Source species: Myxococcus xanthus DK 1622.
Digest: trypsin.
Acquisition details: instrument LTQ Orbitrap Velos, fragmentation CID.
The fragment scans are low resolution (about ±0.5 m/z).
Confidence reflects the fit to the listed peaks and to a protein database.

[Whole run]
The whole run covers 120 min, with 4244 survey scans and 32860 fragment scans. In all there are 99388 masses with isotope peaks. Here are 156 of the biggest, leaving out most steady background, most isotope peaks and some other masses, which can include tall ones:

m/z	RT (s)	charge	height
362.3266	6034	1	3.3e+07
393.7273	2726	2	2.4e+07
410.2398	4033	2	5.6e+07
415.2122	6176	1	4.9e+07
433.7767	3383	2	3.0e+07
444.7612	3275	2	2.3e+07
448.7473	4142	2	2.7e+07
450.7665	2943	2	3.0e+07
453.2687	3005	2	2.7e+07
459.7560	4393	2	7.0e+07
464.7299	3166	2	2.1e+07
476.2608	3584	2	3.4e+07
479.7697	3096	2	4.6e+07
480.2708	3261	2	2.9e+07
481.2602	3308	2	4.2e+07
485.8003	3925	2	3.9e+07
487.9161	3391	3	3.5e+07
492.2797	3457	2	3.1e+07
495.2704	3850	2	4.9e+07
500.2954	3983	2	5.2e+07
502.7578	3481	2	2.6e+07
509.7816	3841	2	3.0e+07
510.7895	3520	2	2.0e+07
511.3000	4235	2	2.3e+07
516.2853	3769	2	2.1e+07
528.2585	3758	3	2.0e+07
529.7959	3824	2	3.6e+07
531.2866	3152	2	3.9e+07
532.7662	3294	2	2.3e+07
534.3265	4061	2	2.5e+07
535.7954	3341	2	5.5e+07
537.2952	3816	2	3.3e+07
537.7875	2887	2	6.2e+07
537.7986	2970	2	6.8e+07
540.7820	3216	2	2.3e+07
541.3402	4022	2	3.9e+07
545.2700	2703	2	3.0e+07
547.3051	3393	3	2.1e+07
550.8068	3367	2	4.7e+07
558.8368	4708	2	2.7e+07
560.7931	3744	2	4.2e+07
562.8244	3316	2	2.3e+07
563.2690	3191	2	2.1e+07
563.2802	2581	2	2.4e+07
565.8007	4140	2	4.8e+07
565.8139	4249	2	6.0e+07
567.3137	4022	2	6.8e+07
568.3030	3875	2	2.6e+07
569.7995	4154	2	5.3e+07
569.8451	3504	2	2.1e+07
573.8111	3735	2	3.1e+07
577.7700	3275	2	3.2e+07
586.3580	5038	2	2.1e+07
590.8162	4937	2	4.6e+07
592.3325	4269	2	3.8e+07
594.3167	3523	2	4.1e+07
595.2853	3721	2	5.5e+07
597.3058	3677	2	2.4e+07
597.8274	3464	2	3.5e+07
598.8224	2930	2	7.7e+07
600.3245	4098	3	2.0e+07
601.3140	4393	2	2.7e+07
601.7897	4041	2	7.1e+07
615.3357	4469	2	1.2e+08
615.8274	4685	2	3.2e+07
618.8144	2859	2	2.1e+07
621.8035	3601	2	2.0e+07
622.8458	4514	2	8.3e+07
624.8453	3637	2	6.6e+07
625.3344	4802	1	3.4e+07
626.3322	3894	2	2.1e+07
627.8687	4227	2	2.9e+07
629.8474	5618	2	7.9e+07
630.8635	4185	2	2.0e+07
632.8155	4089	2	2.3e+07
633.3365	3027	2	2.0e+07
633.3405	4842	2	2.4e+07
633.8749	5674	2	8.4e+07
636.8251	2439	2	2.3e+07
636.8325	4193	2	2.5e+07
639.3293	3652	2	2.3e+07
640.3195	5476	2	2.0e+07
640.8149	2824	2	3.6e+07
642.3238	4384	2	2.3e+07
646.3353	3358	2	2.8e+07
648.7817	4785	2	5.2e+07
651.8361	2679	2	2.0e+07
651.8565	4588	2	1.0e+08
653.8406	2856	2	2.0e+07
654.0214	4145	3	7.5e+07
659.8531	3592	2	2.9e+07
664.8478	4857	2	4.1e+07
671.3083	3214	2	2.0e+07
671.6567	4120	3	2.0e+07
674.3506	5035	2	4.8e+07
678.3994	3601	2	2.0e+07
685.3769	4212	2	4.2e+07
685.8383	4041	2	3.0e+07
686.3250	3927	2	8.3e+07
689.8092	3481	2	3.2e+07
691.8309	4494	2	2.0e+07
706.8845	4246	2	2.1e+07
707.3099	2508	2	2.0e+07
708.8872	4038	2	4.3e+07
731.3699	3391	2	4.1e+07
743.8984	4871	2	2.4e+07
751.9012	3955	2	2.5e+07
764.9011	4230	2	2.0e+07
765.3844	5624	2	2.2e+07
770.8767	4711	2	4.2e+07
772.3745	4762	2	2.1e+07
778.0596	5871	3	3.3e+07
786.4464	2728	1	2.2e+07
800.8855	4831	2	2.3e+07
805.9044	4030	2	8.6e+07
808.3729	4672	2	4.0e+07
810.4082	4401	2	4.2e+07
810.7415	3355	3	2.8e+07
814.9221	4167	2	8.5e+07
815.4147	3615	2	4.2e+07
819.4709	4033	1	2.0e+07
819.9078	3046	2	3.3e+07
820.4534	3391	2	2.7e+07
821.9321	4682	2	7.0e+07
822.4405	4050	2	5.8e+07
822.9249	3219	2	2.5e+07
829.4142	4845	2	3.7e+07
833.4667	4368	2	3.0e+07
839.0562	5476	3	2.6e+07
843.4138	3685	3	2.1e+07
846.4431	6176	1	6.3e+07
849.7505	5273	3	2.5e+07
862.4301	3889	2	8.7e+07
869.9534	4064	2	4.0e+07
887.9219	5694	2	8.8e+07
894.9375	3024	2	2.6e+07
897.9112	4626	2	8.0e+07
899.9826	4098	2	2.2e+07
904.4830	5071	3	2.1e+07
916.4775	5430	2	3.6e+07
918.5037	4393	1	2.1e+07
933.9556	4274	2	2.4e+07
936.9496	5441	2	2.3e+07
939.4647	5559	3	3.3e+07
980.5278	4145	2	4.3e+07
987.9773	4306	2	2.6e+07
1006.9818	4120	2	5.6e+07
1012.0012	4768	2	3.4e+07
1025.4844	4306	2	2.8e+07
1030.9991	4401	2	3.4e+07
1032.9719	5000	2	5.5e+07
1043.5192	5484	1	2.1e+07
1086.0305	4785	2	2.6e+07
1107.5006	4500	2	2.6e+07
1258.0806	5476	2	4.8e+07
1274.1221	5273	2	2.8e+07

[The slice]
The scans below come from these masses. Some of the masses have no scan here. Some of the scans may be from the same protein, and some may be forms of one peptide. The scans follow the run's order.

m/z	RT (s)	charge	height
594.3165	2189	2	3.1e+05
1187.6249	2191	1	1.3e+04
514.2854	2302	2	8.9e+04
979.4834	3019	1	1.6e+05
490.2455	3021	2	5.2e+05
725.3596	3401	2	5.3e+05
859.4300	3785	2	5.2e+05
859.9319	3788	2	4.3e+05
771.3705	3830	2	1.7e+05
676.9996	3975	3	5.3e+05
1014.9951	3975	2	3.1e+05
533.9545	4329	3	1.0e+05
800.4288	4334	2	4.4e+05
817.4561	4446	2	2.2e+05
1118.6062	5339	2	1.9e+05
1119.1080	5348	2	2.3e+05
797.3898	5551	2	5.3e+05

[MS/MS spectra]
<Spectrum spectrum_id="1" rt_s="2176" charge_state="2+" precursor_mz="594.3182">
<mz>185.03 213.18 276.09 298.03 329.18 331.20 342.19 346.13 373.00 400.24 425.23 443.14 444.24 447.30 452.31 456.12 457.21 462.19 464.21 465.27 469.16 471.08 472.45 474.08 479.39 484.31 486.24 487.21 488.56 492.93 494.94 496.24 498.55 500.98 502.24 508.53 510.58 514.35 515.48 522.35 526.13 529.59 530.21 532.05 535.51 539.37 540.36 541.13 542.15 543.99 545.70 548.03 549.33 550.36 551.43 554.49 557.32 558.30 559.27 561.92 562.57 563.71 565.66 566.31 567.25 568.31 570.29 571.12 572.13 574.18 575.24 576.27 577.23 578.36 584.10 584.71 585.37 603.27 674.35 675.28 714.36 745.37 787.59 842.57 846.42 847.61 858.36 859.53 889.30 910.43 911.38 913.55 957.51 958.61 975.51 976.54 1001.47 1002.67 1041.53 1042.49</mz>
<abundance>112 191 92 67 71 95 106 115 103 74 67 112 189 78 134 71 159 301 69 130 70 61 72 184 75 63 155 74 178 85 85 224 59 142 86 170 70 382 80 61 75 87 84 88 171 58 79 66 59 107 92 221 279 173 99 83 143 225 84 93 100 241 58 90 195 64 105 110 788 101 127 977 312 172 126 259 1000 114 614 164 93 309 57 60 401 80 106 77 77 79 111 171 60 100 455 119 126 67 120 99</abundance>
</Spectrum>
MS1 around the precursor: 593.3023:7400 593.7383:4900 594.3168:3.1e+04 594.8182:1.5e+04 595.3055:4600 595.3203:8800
Peak annotations: y3 +AQK (346.13), y5 +EQ (603.27), y6 +A (674.35), y7 +A (745.37), y8 +T (846.42), y9 +E (975.51), b2 +VL (213.18), b3 +E (342.19), b4 +T (443.14), b5 +A (514.35), b7 +AE (714.36), b8 +Q (842.57), b9 +A (913.55), b10 +Q (1041.53), y3-NH3 (329.18), y9-H2O (957.51), b4-H2O (425.23), b5-H2O (496.24), b6-H2O (567.25), b5 iso1 (515.48), b6-H2O iso1 (568.31), y6 iso1 (675.28), y8 iso1 (847.61), y9 iso1 (976.54), b10 iso1 (1042.49)
Putative peptide: VLETAAEQAQK
Conf.: very high, 99%
Other possibilities: none close

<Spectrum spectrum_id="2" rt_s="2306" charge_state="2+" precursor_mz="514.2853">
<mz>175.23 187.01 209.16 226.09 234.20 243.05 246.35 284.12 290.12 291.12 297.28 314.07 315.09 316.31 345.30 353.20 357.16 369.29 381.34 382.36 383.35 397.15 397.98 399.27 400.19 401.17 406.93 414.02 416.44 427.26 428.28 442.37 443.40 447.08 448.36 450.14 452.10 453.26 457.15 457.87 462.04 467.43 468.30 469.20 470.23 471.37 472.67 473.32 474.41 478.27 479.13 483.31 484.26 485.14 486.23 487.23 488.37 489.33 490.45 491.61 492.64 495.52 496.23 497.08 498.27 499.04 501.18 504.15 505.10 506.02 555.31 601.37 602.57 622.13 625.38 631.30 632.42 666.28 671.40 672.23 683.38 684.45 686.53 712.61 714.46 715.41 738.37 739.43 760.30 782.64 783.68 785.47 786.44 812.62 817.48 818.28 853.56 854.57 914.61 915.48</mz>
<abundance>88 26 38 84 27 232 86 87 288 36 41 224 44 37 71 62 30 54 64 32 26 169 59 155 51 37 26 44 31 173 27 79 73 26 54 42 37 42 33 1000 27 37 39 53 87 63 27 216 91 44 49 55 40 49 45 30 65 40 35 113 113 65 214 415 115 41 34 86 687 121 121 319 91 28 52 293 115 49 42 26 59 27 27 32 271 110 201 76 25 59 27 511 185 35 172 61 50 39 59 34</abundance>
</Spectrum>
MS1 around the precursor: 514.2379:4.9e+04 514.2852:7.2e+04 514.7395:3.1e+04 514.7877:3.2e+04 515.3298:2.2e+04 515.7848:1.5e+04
Peak annotations: y1 +R (175.23), y3 +VA (345.30), y5 +GA (473.32), y6 +Q (601.37), y7 +L (714.46), y8 +A (785.47), b2 +NQ (243.05), b3 +A (314.07), b4 +L (427.26), b5 +Q (555.31), b7 +GA (683.38), b9 +VA (853.56), b2-NH3 (226.09), a4 or y4-NH3 (399.27), prec-H2O++ (505.10), b4 iso1 (428.28), y5 iso1 (474.41), y6 iso1 (602.57), b7 iso1 (684.45), y7 iso1 (715.41), y8 iso1 (786.44)
Putative peptide: NQALQGAVAR
Conf.: very high, 99%
Other possibilities: none close

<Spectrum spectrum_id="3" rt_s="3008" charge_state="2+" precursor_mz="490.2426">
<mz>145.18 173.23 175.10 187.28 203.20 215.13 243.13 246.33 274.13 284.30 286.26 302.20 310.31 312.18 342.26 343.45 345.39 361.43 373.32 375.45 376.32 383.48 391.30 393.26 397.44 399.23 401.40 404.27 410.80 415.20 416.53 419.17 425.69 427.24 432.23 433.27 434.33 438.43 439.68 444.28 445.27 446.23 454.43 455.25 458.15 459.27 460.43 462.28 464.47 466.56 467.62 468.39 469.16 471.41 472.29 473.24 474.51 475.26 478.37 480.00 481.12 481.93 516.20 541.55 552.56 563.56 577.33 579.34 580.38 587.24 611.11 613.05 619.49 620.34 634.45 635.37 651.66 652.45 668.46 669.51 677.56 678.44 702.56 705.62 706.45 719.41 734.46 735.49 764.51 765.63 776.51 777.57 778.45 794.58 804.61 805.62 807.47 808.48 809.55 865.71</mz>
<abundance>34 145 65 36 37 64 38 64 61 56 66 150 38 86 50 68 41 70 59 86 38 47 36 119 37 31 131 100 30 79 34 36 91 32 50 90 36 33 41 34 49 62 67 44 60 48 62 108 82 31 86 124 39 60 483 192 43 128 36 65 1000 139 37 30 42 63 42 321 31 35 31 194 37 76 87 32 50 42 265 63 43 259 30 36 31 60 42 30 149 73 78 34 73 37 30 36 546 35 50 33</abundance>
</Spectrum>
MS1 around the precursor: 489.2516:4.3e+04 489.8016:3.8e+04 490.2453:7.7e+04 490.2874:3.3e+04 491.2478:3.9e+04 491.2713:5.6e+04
Peak annotations: y1 +R (175.10), y3 +FA (393.26), y4 +A (464.47), y5 +D (579.34), y6 +V (678.44), y7 +E (807.47), y7++ (404.27), b2 +TA (173.23), b3 +E (302.20), b4 +V (401.40), b5 +D (516.20), b6 +A (587.24), b7 +F (734.46), a2 (145.18), prec-H2O++ (481.12), y5 iso1 (580.38), y7 iso1 (808.48)
Putative peptide: TAEVDAFAR
Conf.: very high, 99%
Other possibilities: none close

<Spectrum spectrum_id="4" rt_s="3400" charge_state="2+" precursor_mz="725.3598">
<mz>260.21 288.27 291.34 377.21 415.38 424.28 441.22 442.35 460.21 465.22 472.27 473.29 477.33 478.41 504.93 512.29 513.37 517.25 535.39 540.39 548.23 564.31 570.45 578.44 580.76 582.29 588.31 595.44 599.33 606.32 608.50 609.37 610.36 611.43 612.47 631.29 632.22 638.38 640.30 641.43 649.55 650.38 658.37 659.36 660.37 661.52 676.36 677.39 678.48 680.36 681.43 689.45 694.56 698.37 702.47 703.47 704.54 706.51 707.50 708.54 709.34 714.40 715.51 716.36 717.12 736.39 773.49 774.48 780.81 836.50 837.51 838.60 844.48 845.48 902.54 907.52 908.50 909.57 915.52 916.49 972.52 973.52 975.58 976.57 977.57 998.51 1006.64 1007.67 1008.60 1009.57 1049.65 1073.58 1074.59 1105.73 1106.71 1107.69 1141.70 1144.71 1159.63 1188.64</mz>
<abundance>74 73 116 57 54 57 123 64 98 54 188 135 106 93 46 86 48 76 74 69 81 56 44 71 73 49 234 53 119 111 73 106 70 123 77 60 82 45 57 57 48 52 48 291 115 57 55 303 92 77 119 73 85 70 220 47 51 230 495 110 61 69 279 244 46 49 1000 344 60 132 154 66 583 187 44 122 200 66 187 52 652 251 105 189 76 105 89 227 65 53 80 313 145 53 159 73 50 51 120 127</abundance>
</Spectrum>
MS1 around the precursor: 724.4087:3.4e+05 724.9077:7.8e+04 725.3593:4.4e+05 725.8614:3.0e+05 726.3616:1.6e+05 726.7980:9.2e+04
Peak annotations: y3 +GSK (291.34), y4 +W (477.33), y5 +A (548.23), y6 +Q (676.36), y7 +P (773.49), y8 +A (844.48), y9 +A (915.52), y10 +G (972.52), y11 +T (1073.58), y12 +A (1144.71), b4 (377.21), b6 +TG (535.39), b7 +A (606.32), b8 +A (677.39), b10 +PQ (902.54), b12 +AW (1159.63), y6-H2O (658.37), b3-H2O (288.27), b6-H2O (517.25), b7-H2O (588.31), a13 (1188.64), b5-H2O or y4-NH3 (460.21), b8-H2O or y6-NH3 (659.36), b8 iso1 (678.48), y8 iso1 (845.48), y9 iso1 (916.49), y11 iso1 (1074.59)
Putative peptide: FSAATGAAPQAWGSK
Conf.: very high, 99%
Other possibilities: none close

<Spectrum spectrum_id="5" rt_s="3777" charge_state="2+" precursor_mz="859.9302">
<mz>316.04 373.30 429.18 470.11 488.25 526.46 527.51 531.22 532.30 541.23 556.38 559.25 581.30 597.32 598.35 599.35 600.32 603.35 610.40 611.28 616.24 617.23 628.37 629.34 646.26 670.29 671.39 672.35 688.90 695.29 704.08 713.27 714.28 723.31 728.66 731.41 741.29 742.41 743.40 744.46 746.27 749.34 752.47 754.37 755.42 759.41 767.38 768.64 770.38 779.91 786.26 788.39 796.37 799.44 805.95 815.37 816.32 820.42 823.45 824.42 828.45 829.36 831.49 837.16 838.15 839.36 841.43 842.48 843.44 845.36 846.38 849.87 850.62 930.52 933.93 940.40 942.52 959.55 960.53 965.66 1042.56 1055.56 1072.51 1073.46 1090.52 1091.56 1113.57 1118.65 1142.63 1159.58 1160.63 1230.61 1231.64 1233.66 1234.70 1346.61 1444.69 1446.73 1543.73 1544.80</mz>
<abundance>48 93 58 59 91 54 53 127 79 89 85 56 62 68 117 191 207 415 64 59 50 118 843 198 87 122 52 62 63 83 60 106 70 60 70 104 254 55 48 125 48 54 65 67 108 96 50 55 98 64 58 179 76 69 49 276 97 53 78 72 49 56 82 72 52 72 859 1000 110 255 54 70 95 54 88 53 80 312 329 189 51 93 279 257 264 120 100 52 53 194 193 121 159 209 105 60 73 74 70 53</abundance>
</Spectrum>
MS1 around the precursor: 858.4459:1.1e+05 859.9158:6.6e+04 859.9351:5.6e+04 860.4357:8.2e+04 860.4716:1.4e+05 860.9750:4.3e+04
Peak annotations: y3 +VVR (373.30), y6 +PGT (628.37), y7 +C[+57.0215] (788.39), y8 +G (845.36), y9 +N (959.55), y11 +SL (1159.58), y12 +A (1230.61), b5 (488.25), b6 +A (559.25), b7 +S (646.26), b8 +L (759.41), b10 +NG (930.52), b11 +C[+57.0215] (1090.52), b15 (1444.69), b16 +V (1543.73), y6-H2O (610.40), y7-H2O (770.38), y8-NH3 (828.45), y9-NH3 (942.52), y10-NH3 (1055.56), y11-NH3 (1142.63), b5-H2O (470.11), b6-H2O (541.23), b8-H2O (741.29), a8 (731.41), y5 or a6 (531.22), y10 or b11-H2O (1072.51), prec-H2O++ (850.62), y6 iso1 (629.34), b8-H2O iso1 (742.41), y8 iso1 (846.38), b11 iso1 (1091.56), b16 iso1 (1544.80)
Putative peptide: SDTLAASLNGC[+57.0215]PGTVVR picked at isotope +1
Conf.: very high, 98%
Other possibilities: none close

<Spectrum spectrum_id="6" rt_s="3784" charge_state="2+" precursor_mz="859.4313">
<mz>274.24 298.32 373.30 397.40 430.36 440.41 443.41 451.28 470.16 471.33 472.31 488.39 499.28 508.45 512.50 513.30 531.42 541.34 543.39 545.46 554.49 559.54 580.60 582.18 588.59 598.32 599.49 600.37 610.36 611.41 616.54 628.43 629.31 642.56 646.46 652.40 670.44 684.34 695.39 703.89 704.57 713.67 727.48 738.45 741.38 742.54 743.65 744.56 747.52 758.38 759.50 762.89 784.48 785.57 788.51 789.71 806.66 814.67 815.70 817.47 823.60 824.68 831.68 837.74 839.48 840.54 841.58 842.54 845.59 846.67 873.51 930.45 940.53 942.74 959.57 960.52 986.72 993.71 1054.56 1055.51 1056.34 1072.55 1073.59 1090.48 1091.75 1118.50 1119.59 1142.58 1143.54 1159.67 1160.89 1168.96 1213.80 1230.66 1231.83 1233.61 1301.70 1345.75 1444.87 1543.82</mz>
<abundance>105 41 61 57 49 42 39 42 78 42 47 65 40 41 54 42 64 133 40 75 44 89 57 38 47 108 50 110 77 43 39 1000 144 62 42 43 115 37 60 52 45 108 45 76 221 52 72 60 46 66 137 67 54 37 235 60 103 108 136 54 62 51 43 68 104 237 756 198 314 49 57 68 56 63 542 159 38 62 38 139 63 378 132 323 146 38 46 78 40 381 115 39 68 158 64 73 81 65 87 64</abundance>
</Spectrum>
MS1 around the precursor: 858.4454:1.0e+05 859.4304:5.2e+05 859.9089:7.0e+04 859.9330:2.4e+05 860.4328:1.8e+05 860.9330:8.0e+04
Peak annotations: y2 +VR (274.24), y3 +V (373.30), y6 +PGT (628.43), y7 +C[+57.0215] (788.51), y8 +G (845.59), y9 +N (959.57), y10 +L (1072.55), y11 +S (1159.67), y12 +A (1230.66), y13 +A (1301.70), b5 (488.39), b6 +A (559.54), b7 +S (646.46), b8 +L (759.50), b9 +N (873.51), b10 +G (930.45), b11 +C[+57.0215] (1090.48), b14 +PGT (1345.75), b15 +V (1444.87), b16 +V (1543.82), y6-H2O (610.36), y10-H2O (1054.56), y10-NH3 (1055.51), b6-H2O (541.34), b8-H2O (741.38), y6 iso1 (629.31), b8-H2O iso1 (742.54), y8 iso1 (846.67), y9 iso1 (960.52), y10-NH3 iso1 (1056.34), y10 iso1 (1073.59), y12 iso1 (1231.83)
Putative peptide: SDTLAASLNGC[+57.0215]PGTVVR
Conf.: very high, 99%
Other possibilities: none close

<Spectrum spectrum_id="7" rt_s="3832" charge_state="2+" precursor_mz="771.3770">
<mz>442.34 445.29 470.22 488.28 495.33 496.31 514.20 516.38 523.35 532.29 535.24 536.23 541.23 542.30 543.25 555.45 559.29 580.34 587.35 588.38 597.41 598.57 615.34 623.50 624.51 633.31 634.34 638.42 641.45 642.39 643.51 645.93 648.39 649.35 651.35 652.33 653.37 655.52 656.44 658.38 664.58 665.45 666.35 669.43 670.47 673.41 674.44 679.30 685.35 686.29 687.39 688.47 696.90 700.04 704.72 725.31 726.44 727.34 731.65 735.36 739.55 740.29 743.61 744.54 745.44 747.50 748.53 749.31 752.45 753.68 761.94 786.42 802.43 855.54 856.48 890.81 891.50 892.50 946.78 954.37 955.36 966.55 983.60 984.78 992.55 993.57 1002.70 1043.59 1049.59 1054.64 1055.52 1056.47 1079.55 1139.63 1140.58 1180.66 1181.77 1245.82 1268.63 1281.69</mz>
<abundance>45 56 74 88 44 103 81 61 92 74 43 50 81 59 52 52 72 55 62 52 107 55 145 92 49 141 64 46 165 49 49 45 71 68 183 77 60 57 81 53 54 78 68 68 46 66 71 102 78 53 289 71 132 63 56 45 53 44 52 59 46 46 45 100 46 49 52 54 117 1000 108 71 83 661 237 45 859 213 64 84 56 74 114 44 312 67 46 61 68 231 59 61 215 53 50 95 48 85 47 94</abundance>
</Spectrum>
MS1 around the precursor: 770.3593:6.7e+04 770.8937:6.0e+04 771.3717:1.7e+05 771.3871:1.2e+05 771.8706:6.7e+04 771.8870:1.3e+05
Peak annotations: y8 (855.54), y9 +Q (983.60), y10 +A (1054.64), b5 (488.28), b6 +A (559.29), b11 (1049.59), b13 +PV (1245.82), b13++ (623.50), y9-NH3 (966.55), y6 or b7 (687.39), y8 iso1 (856.48), y9 iso1 (984.78), y10 iso1 (1055.52)
Putative peptide: TASEVAQPAGHPVFM
Conf.: very high, 98%
Other possibilities: none close

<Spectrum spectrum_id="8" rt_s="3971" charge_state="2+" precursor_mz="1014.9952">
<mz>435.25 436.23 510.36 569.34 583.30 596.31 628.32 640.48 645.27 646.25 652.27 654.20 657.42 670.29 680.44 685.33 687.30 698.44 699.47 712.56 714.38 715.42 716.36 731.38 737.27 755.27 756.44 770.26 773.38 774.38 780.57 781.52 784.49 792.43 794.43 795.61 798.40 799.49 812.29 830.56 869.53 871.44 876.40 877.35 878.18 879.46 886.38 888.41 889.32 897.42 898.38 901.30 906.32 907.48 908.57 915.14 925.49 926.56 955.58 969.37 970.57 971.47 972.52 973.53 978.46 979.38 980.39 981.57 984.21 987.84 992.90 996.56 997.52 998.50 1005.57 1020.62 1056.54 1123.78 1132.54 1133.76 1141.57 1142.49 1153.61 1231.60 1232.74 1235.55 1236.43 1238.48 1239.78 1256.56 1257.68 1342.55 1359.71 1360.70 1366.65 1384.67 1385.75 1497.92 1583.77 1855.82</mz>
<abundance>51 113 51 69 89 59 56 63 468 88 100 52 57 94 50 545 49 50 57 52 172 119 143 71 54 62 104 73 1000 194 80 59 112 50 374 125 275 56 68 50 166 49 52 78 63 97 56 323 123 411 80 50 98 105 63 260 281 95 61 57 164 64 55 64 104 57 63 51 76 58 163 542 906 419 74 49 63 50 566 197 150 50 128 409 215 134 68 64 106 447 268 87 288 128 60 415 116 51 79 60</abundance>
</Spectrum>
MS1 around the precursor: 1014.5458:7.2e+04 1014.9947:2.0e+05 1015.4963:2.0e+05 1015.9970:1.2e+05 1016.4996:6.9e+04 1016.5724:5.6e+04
Peak annotations: y3 +MER (435.25), y5 +PL (645.27), y6 +A (716.36), y7 +G (773.38), y8 +D (888.41), y9++ +M (510.36), y10 +L (1132.54), y11 +V (1231.60), y12 +Q (1359.71), y12++ (680.44), y14 +SH (1583.77), y14++ (792.43), y17++ +SGT (915.14), b7 (670.29), b8 +Q (798.40), b9 +V (897.42), b11 +LM (1141.57), b12 +D (1256.56), b14 +GA (1384.67), y5-NH3 (628.32), y6-H2O (698.44), y7-NH3 (756.44), y12-NH3 (1342.55), b7-H2O (652.27), b9-H2O (879.46), b12-H2O (1238.48), b14-H2O (1366.65), y5 iso1 (646.25), y7 iso1 (774.38), b8 iso1 (799.49), y8 iso1 (889.32), b9 iso1 (898.38), b11 iso1 (1142.49), y11 iso1 (1232.74), b12 iso1 (1257.68), y12 iso1 (1360.70), b14 iso1 (1385.75)
Putative peptide: TVSGTSHQVLMDGAPLMER
Conf.: very high, 99%
Other possibilities: none close

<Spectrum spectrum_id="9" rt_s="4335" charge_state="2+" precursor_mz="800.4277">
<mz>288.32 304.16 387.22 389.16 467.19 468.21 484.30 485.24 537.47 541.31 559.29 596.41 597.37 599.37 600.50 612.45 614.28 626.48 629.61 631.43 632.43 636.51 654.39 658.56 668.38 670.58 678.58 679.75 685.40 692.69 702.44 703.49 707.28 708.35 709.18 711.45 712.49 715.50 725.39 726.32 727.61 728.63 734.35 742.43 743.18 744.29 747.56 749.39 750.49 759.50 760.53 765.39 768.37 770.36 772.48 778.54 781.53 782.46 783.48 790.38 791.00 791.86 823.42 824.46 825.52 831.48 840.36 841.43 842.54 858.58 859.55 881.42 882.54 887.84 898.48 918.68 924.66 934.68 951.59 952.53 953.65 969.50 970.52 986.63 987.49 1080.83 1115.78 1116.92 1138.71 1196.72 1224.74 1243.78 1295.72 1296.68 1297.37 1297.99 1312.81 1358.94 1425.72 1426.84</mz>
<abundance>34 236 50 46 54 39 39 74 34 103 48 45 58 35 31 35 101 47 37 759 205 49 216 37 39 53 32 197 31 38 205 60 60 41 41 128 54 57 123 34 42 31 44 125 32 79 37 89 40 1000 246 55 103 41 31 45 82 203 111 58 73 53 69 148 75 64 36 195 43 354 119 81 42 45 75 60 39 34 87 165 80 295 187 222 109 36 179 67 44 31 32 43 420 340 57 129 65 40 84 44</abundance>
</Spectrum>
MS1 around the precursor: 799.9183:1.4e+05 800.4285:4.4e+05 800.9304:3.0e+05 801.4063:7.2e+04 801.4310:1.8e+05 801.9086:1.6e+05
Peak annotations: y2 +LR (288.32), y5 +PFV (631.43), y6 +A (702.44), y7 +G (759.50), y8 +V (858.58), y9 +Q (986.63), y10 +E (1115.78), y11 +Q (1243.78), y12++ +N (679.75), b4 (485.24), b5 +E (614.28), b6 +Q (742.43), b7 +V (841.43), b8 +G (898.48), b9 +A (969.50), b12 +PFV (1312.81), b13 +L (1425.72), y6-NH3 (685.40), b4-H2O (467.19), b5-H2O (596.41), b5-NH3 (597.37), b6-NH3 (725.39), b7-H2O (823.42), b7-NH3 (824.46), b8-NH3 (881.42), b9-H2O (951.59), b9-NH3 (952.53), b12-NH3 (1295.72), y5 iso1 (632.43), y6 iso1 (703.49), b6-NH3 iso1 (726.32), y7 iso1 (760.53), b7-NH3 iso1 (825.52), b7 iso1 (842.54), y8 iso1 (859.55), b8-NH3 iso1 (882.54), b9-NH3 iso1 (953.65), b9 iso1 (970.52), y9 iso1 (987.49), y10 iso1 (1116.92), b12-NH3 iso1 (1296.68), b13 iso1 (1426.84)
Putative peptide: LENQEQVGAPFVLR
Conf.: very high, 99%
Other possibilities: none close

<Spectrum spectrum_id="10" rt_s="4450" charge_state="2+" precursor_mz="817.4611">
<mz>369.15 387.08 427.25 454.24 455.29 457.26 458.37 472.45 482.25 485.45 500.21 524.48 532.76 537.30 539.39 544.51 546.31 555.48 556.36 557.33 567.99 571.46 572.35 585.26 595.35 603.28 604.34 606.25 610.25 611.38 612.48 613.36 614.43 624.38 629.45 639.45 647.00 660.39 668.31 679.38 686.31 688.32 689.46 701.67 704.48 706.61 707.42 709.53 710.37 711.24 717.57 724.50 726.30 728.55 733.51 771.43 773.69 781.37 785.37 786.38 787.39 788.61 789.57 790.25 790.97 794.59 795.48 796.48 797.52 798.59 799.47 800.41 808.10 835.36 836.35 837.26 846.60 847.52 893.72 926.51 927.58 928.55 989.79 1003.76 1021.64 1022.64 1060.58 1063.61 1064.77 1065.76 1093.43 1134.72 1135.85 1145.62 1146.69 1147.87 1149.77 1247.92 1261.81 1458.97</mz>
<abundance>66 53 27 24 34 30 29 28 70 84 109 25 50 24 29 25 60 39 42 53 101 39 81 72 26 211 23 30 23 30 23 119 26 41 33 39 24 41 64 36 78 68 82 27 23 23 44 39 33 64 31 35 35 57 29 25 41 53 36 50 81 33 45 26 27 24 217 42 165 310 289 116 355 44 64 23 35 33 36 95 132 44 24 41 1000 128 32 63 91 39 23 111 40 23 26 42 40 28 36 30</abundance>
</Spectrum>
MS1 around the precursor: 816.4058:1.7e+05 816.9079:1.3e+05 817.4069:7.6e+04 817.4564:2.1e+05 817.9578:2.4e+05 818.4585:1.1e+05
Peak annotations: y4 (485.45), y7 +PGR (795.48), y9 +PE (1021.64), y10 +L (1134.72), y10++ (567.99), b4 (500.21), b5 +L (613.36), b10 (1149.77), b3-H2O (369.15), b4-H2O (482.25), b5-H2O (595.35), prec-H2O++ (808.10), b5 iso1 (614.43), y7 iso1 (796.48), y9 iso1 (1022.64), y10 iso1 (1135.85)
Putative peptide: EAWLLPEPGRPLQK
Conf.: very high, 99%
Other possibilities: none close

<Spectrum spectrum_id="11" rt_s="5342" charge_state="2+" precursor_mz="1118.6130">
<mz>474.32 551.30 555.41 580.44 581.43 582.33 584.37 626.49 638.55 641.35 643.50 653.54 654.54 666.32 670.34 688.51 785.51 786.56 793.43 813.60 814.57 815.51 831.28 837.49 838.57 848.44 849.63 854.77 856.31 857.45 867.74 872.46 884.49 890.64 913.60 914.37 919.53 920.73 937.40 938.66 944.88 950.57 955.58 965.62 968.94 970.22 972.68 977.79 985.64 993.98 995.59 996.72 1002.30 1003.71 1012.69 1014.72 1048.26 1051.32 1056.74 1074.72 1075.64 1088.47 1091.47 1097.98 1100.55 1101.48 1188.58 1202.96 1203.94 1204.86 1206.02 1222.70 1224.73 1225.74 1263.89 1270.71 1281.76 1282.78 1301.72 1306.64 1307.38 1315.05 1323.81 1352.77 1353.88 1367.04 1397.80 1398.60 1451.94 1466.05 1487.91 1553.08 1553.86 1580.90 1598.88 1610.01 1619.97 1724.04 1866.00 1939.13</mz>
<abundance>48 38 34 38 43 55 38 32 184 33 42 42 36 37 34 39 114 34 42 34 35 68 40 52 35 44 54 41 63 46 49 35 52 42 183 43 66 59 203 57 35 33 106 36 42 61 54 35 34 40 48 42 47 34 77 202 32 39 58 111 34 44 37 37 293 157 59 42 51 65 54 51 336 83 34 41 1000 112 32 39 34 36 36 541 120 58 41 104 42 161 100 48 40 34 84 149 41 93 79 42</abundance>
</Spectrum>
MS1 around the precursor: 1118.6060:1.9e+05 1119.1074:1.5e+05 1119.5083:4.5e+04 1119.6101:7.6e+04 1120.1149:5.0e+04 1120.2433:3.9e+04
Peak annotations: y5 (581.43), y6 +G (638.55), y7 +F (785.51), y9 +GA (913.60), y10 +T (1014.72), y12 +PL (1224.73), y13 +G (1281.76), y14 +A (1352.77), y15 +L (1466.05), y16 +S (1553.08), y17 +G (1610.01), y18 +N (1724.04), y20 +SQ (1939.13), b9 (884.49), b10 +A (955.58), b11 +G (1012.69), b13 +PL (1222.70), b14 +T (1323.81), b16 +GA (1451.94), b17 +F (1598.88), b20 +GPL (1866.00), y13-H2O (1263.89), b7-H2O (666.32), b10-H2O (937.40), b10-NH3 (938.66), b11-NH3 (995.59), b17-H2O (1580.90), y7 iso1 (786.56), y12 iso1 (1225.74), y13 iso1 (1282.78), y14 iso1 (1353.88)
Putative peptide: TPVSQNGSLAGPLTGAFGPLPVR
Conf.: very high, 99%
Other possibilities: none close

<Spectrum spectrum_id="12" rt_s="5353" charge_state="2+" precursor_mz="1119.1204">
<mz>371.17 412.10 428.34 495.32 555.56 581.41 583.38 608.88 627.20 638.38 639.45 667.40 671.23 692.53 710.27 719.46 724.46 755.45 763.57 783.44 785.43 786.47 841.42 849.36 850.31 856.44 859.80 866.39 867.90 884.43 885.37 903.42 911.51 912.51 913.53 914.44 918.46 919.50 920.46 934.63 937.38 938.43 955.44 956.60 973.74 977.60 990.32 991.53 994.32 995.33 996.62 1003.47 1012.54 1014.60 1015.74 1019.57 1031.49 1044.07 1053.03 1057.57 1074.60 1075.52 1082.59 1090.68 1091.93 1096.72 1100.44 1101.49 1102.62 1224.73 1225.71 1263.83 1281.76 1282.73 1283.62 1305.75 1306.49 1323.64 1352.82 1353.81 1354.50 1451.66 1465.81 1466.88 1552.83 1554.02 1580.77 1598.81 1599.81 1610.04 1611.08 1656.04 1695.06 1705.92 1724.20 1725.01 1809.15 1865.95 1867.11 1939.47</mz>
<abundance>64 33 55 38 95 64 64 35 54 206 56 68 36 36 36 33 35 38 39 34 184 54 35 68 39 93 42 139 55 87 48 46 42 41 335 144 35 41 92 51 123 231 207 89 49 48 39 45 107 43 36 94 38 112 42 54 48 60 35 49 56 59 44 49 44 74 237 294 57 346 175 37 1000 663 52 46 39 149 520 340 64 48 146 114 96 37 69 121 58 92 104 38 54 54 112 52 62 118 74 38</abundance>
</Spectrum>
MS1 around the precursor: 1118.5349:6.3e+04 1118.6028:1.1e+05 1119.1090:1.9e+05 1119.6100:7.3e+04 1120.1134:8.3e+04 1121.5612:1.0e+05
Peak annotations: y3 +PVR (371.17), y5 +PL (581.41), y6 +G (638.38), y7 +F (785.43), y9 +GA (913.53), y10 +T (1014.60), y12 +PL (1224.73), y13 +G (1281.76), y14 +A (1352.82), y15 +L (1465.81), y16 +S (1552.83), y17 +G (1610.04), y21++ (1019.57), b6 (627.20), b9 +GSL (884.43), b10 +A (955.44), b11 +G (1012.54), b14 +PLT (1323.64), b16 +GA (1451.66), b17 +F (1598.81), b20 +GPL (1865.95), y10-H2O (996.62), y11-H2O++ (555.56), y18-H2O (1705.92), b5-H2O (495.32), b7-NH3 (667.40), b9-H2O (866.39), b10-H2O (937.38), b10-NH3 (938.43), b14-H2O (1305.75), b17-H2O (1580.77), y8 or a9 (856.44), y6 iso1 (639.45), y7 iso1 (786.47), b9 iso1 (885.37), y9 iso1 (914.44), b10 iso1 (956.60), y10 iso1 (1015.74), y12 iso1 (1225.71), y13 iso1 (1282.73), y14 iso1 (1353.81), y15 iso1 (1466.88), y16 iso1 (1554.02), b17 iso1 (1599.81), y17 iso1 (1611.08), b20 iso1 (1867.11)
Putative peptide: TPVSQNGSLAGPLTGAFGPLPVR picked at isotope +1
Conf.: very high, 99%
Other possibilities: none close

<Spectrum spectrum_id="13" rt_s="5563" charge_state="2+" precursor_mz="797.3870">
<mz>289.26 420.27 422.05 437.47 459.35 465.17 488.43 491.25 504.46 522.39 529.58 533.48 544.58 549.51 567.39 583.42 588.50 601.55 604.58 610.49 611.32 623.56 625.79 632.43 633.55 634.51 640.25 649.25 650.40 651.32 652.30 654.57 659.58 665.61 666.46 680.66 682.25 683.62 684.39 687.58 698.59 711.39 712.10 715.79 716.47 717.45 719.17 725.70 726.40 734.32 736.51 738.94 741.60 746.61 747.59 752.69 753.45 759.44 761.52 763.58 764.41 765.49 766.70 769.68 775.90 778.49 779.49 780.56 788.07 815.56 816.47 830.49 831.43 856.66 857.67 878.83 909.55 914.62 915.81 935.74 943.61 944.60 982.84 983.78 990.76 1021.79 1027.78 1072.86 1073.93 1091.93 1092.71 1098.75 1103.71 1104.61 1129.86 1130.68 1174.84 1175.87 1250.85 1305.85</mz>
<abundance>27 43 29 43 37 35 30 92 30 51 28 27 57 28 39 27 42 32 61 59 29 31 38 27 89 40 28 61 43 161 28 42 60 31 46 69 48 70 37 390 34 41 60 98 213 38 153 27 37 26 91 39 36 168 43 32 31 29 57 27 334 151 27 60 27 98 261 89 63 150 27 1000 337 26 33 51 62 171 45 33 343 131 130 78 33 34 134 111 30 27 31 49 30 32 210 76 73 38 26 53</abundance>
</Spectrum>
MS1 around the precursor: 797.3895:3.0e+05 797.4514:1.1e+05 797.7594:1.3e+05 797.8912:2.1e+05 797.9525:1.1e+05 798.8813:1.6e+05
Peak annotations: y3 +GGR (289.26), y4 +M (420.27), y5 +A (491.25), y8 +PEL (830.49), y9 +L (943.61), y13++ (687.58), y14++ +G (715.79), b5 (522.39), b6 +E (651.32), b7 +L (764.41), b10 +PEL (1103.71), b6 iso1 (652.30), b7 iso1 (765.49), y8 iso1 (831.43), y9 iso1 (944.60)
Putative peptide: YGPFGELPELAMGGR
Conf.: very high, 99%
Other possibilities: none close

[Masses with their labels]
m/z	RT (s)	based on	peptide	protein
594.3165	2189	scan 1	VLETAAEQAQK	Lipoprotein (Q1DD51)
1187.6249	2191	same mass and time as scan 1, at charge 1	VLETAAEQAQK	Lipoprotein (Q1DD51)
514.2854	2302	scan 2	NQALQGAVAR	Lipoprotein (Q1DD51)
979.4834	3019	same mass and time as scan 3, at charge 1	TAEVDAFAR	Lipoprotein (Q1DD51)
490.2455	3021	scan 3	TAEVDAFAR	Lipoprotein (Q1DD51)
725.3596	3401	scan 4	FSAATGAAPQAWGSK	Lipoprotein (Q1DD51)
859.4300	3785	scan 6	SDTLAASLNGC[+57.0215]PGTVVR	Lipoprotein (Q1DD51)
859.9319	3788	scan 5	SDTLAASLNGC[+57.0215]PGTVVR picked at isotope +1	Lipoprotein (Q1DD51)
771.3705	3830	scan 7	TASEVAQPAGHPVFM	Lipoprotein (Q1DD51)
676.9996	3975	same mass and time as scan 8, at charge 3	TVSGTSHQVLMDGAPLMER	Lipoprotein (Q1DD51)
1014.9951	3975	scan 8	TVSGTSHQVLMDGAPLMER	Lipoprotein (Q1DD51)
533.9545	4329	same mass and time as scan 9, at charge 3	LENQEQVGAPFVLR	Lipoprotein (Q1DD51)
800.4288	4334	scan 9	LENQEQVGAPFVLR	Lipoprotein (Q1DD51)
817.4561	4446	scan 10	EAWLLPEPGRPLQK	Lipoprotein (Q1DD51)
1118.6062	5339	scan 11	TPVSQNGSLAGPLTGAFGPLPVR	Lipoprotein (Q1DD51)
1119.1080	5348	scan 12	TPVSQNGSLAGPLTGAFGPLPVR picked at isotope +1	Lipoprotein (Q1DD51)
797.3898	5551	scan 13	YGPFGELPELAMGGR	Lipoprotein (Q1DD51)

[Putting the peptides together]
- Scans 1, 2, 3, 4, 5, 6, 7, 8, 9, 10, 11, 12 and 13: 11 peptides of Lipoprotein (MXAN_1162, Q1DD51). These scans cover residues 31-41, 206-228, 267-285, 338-352, 475-489, 538-554, 896-904, 1010-1038, 1093-1102 and 1114-1127 of its 1259 residues.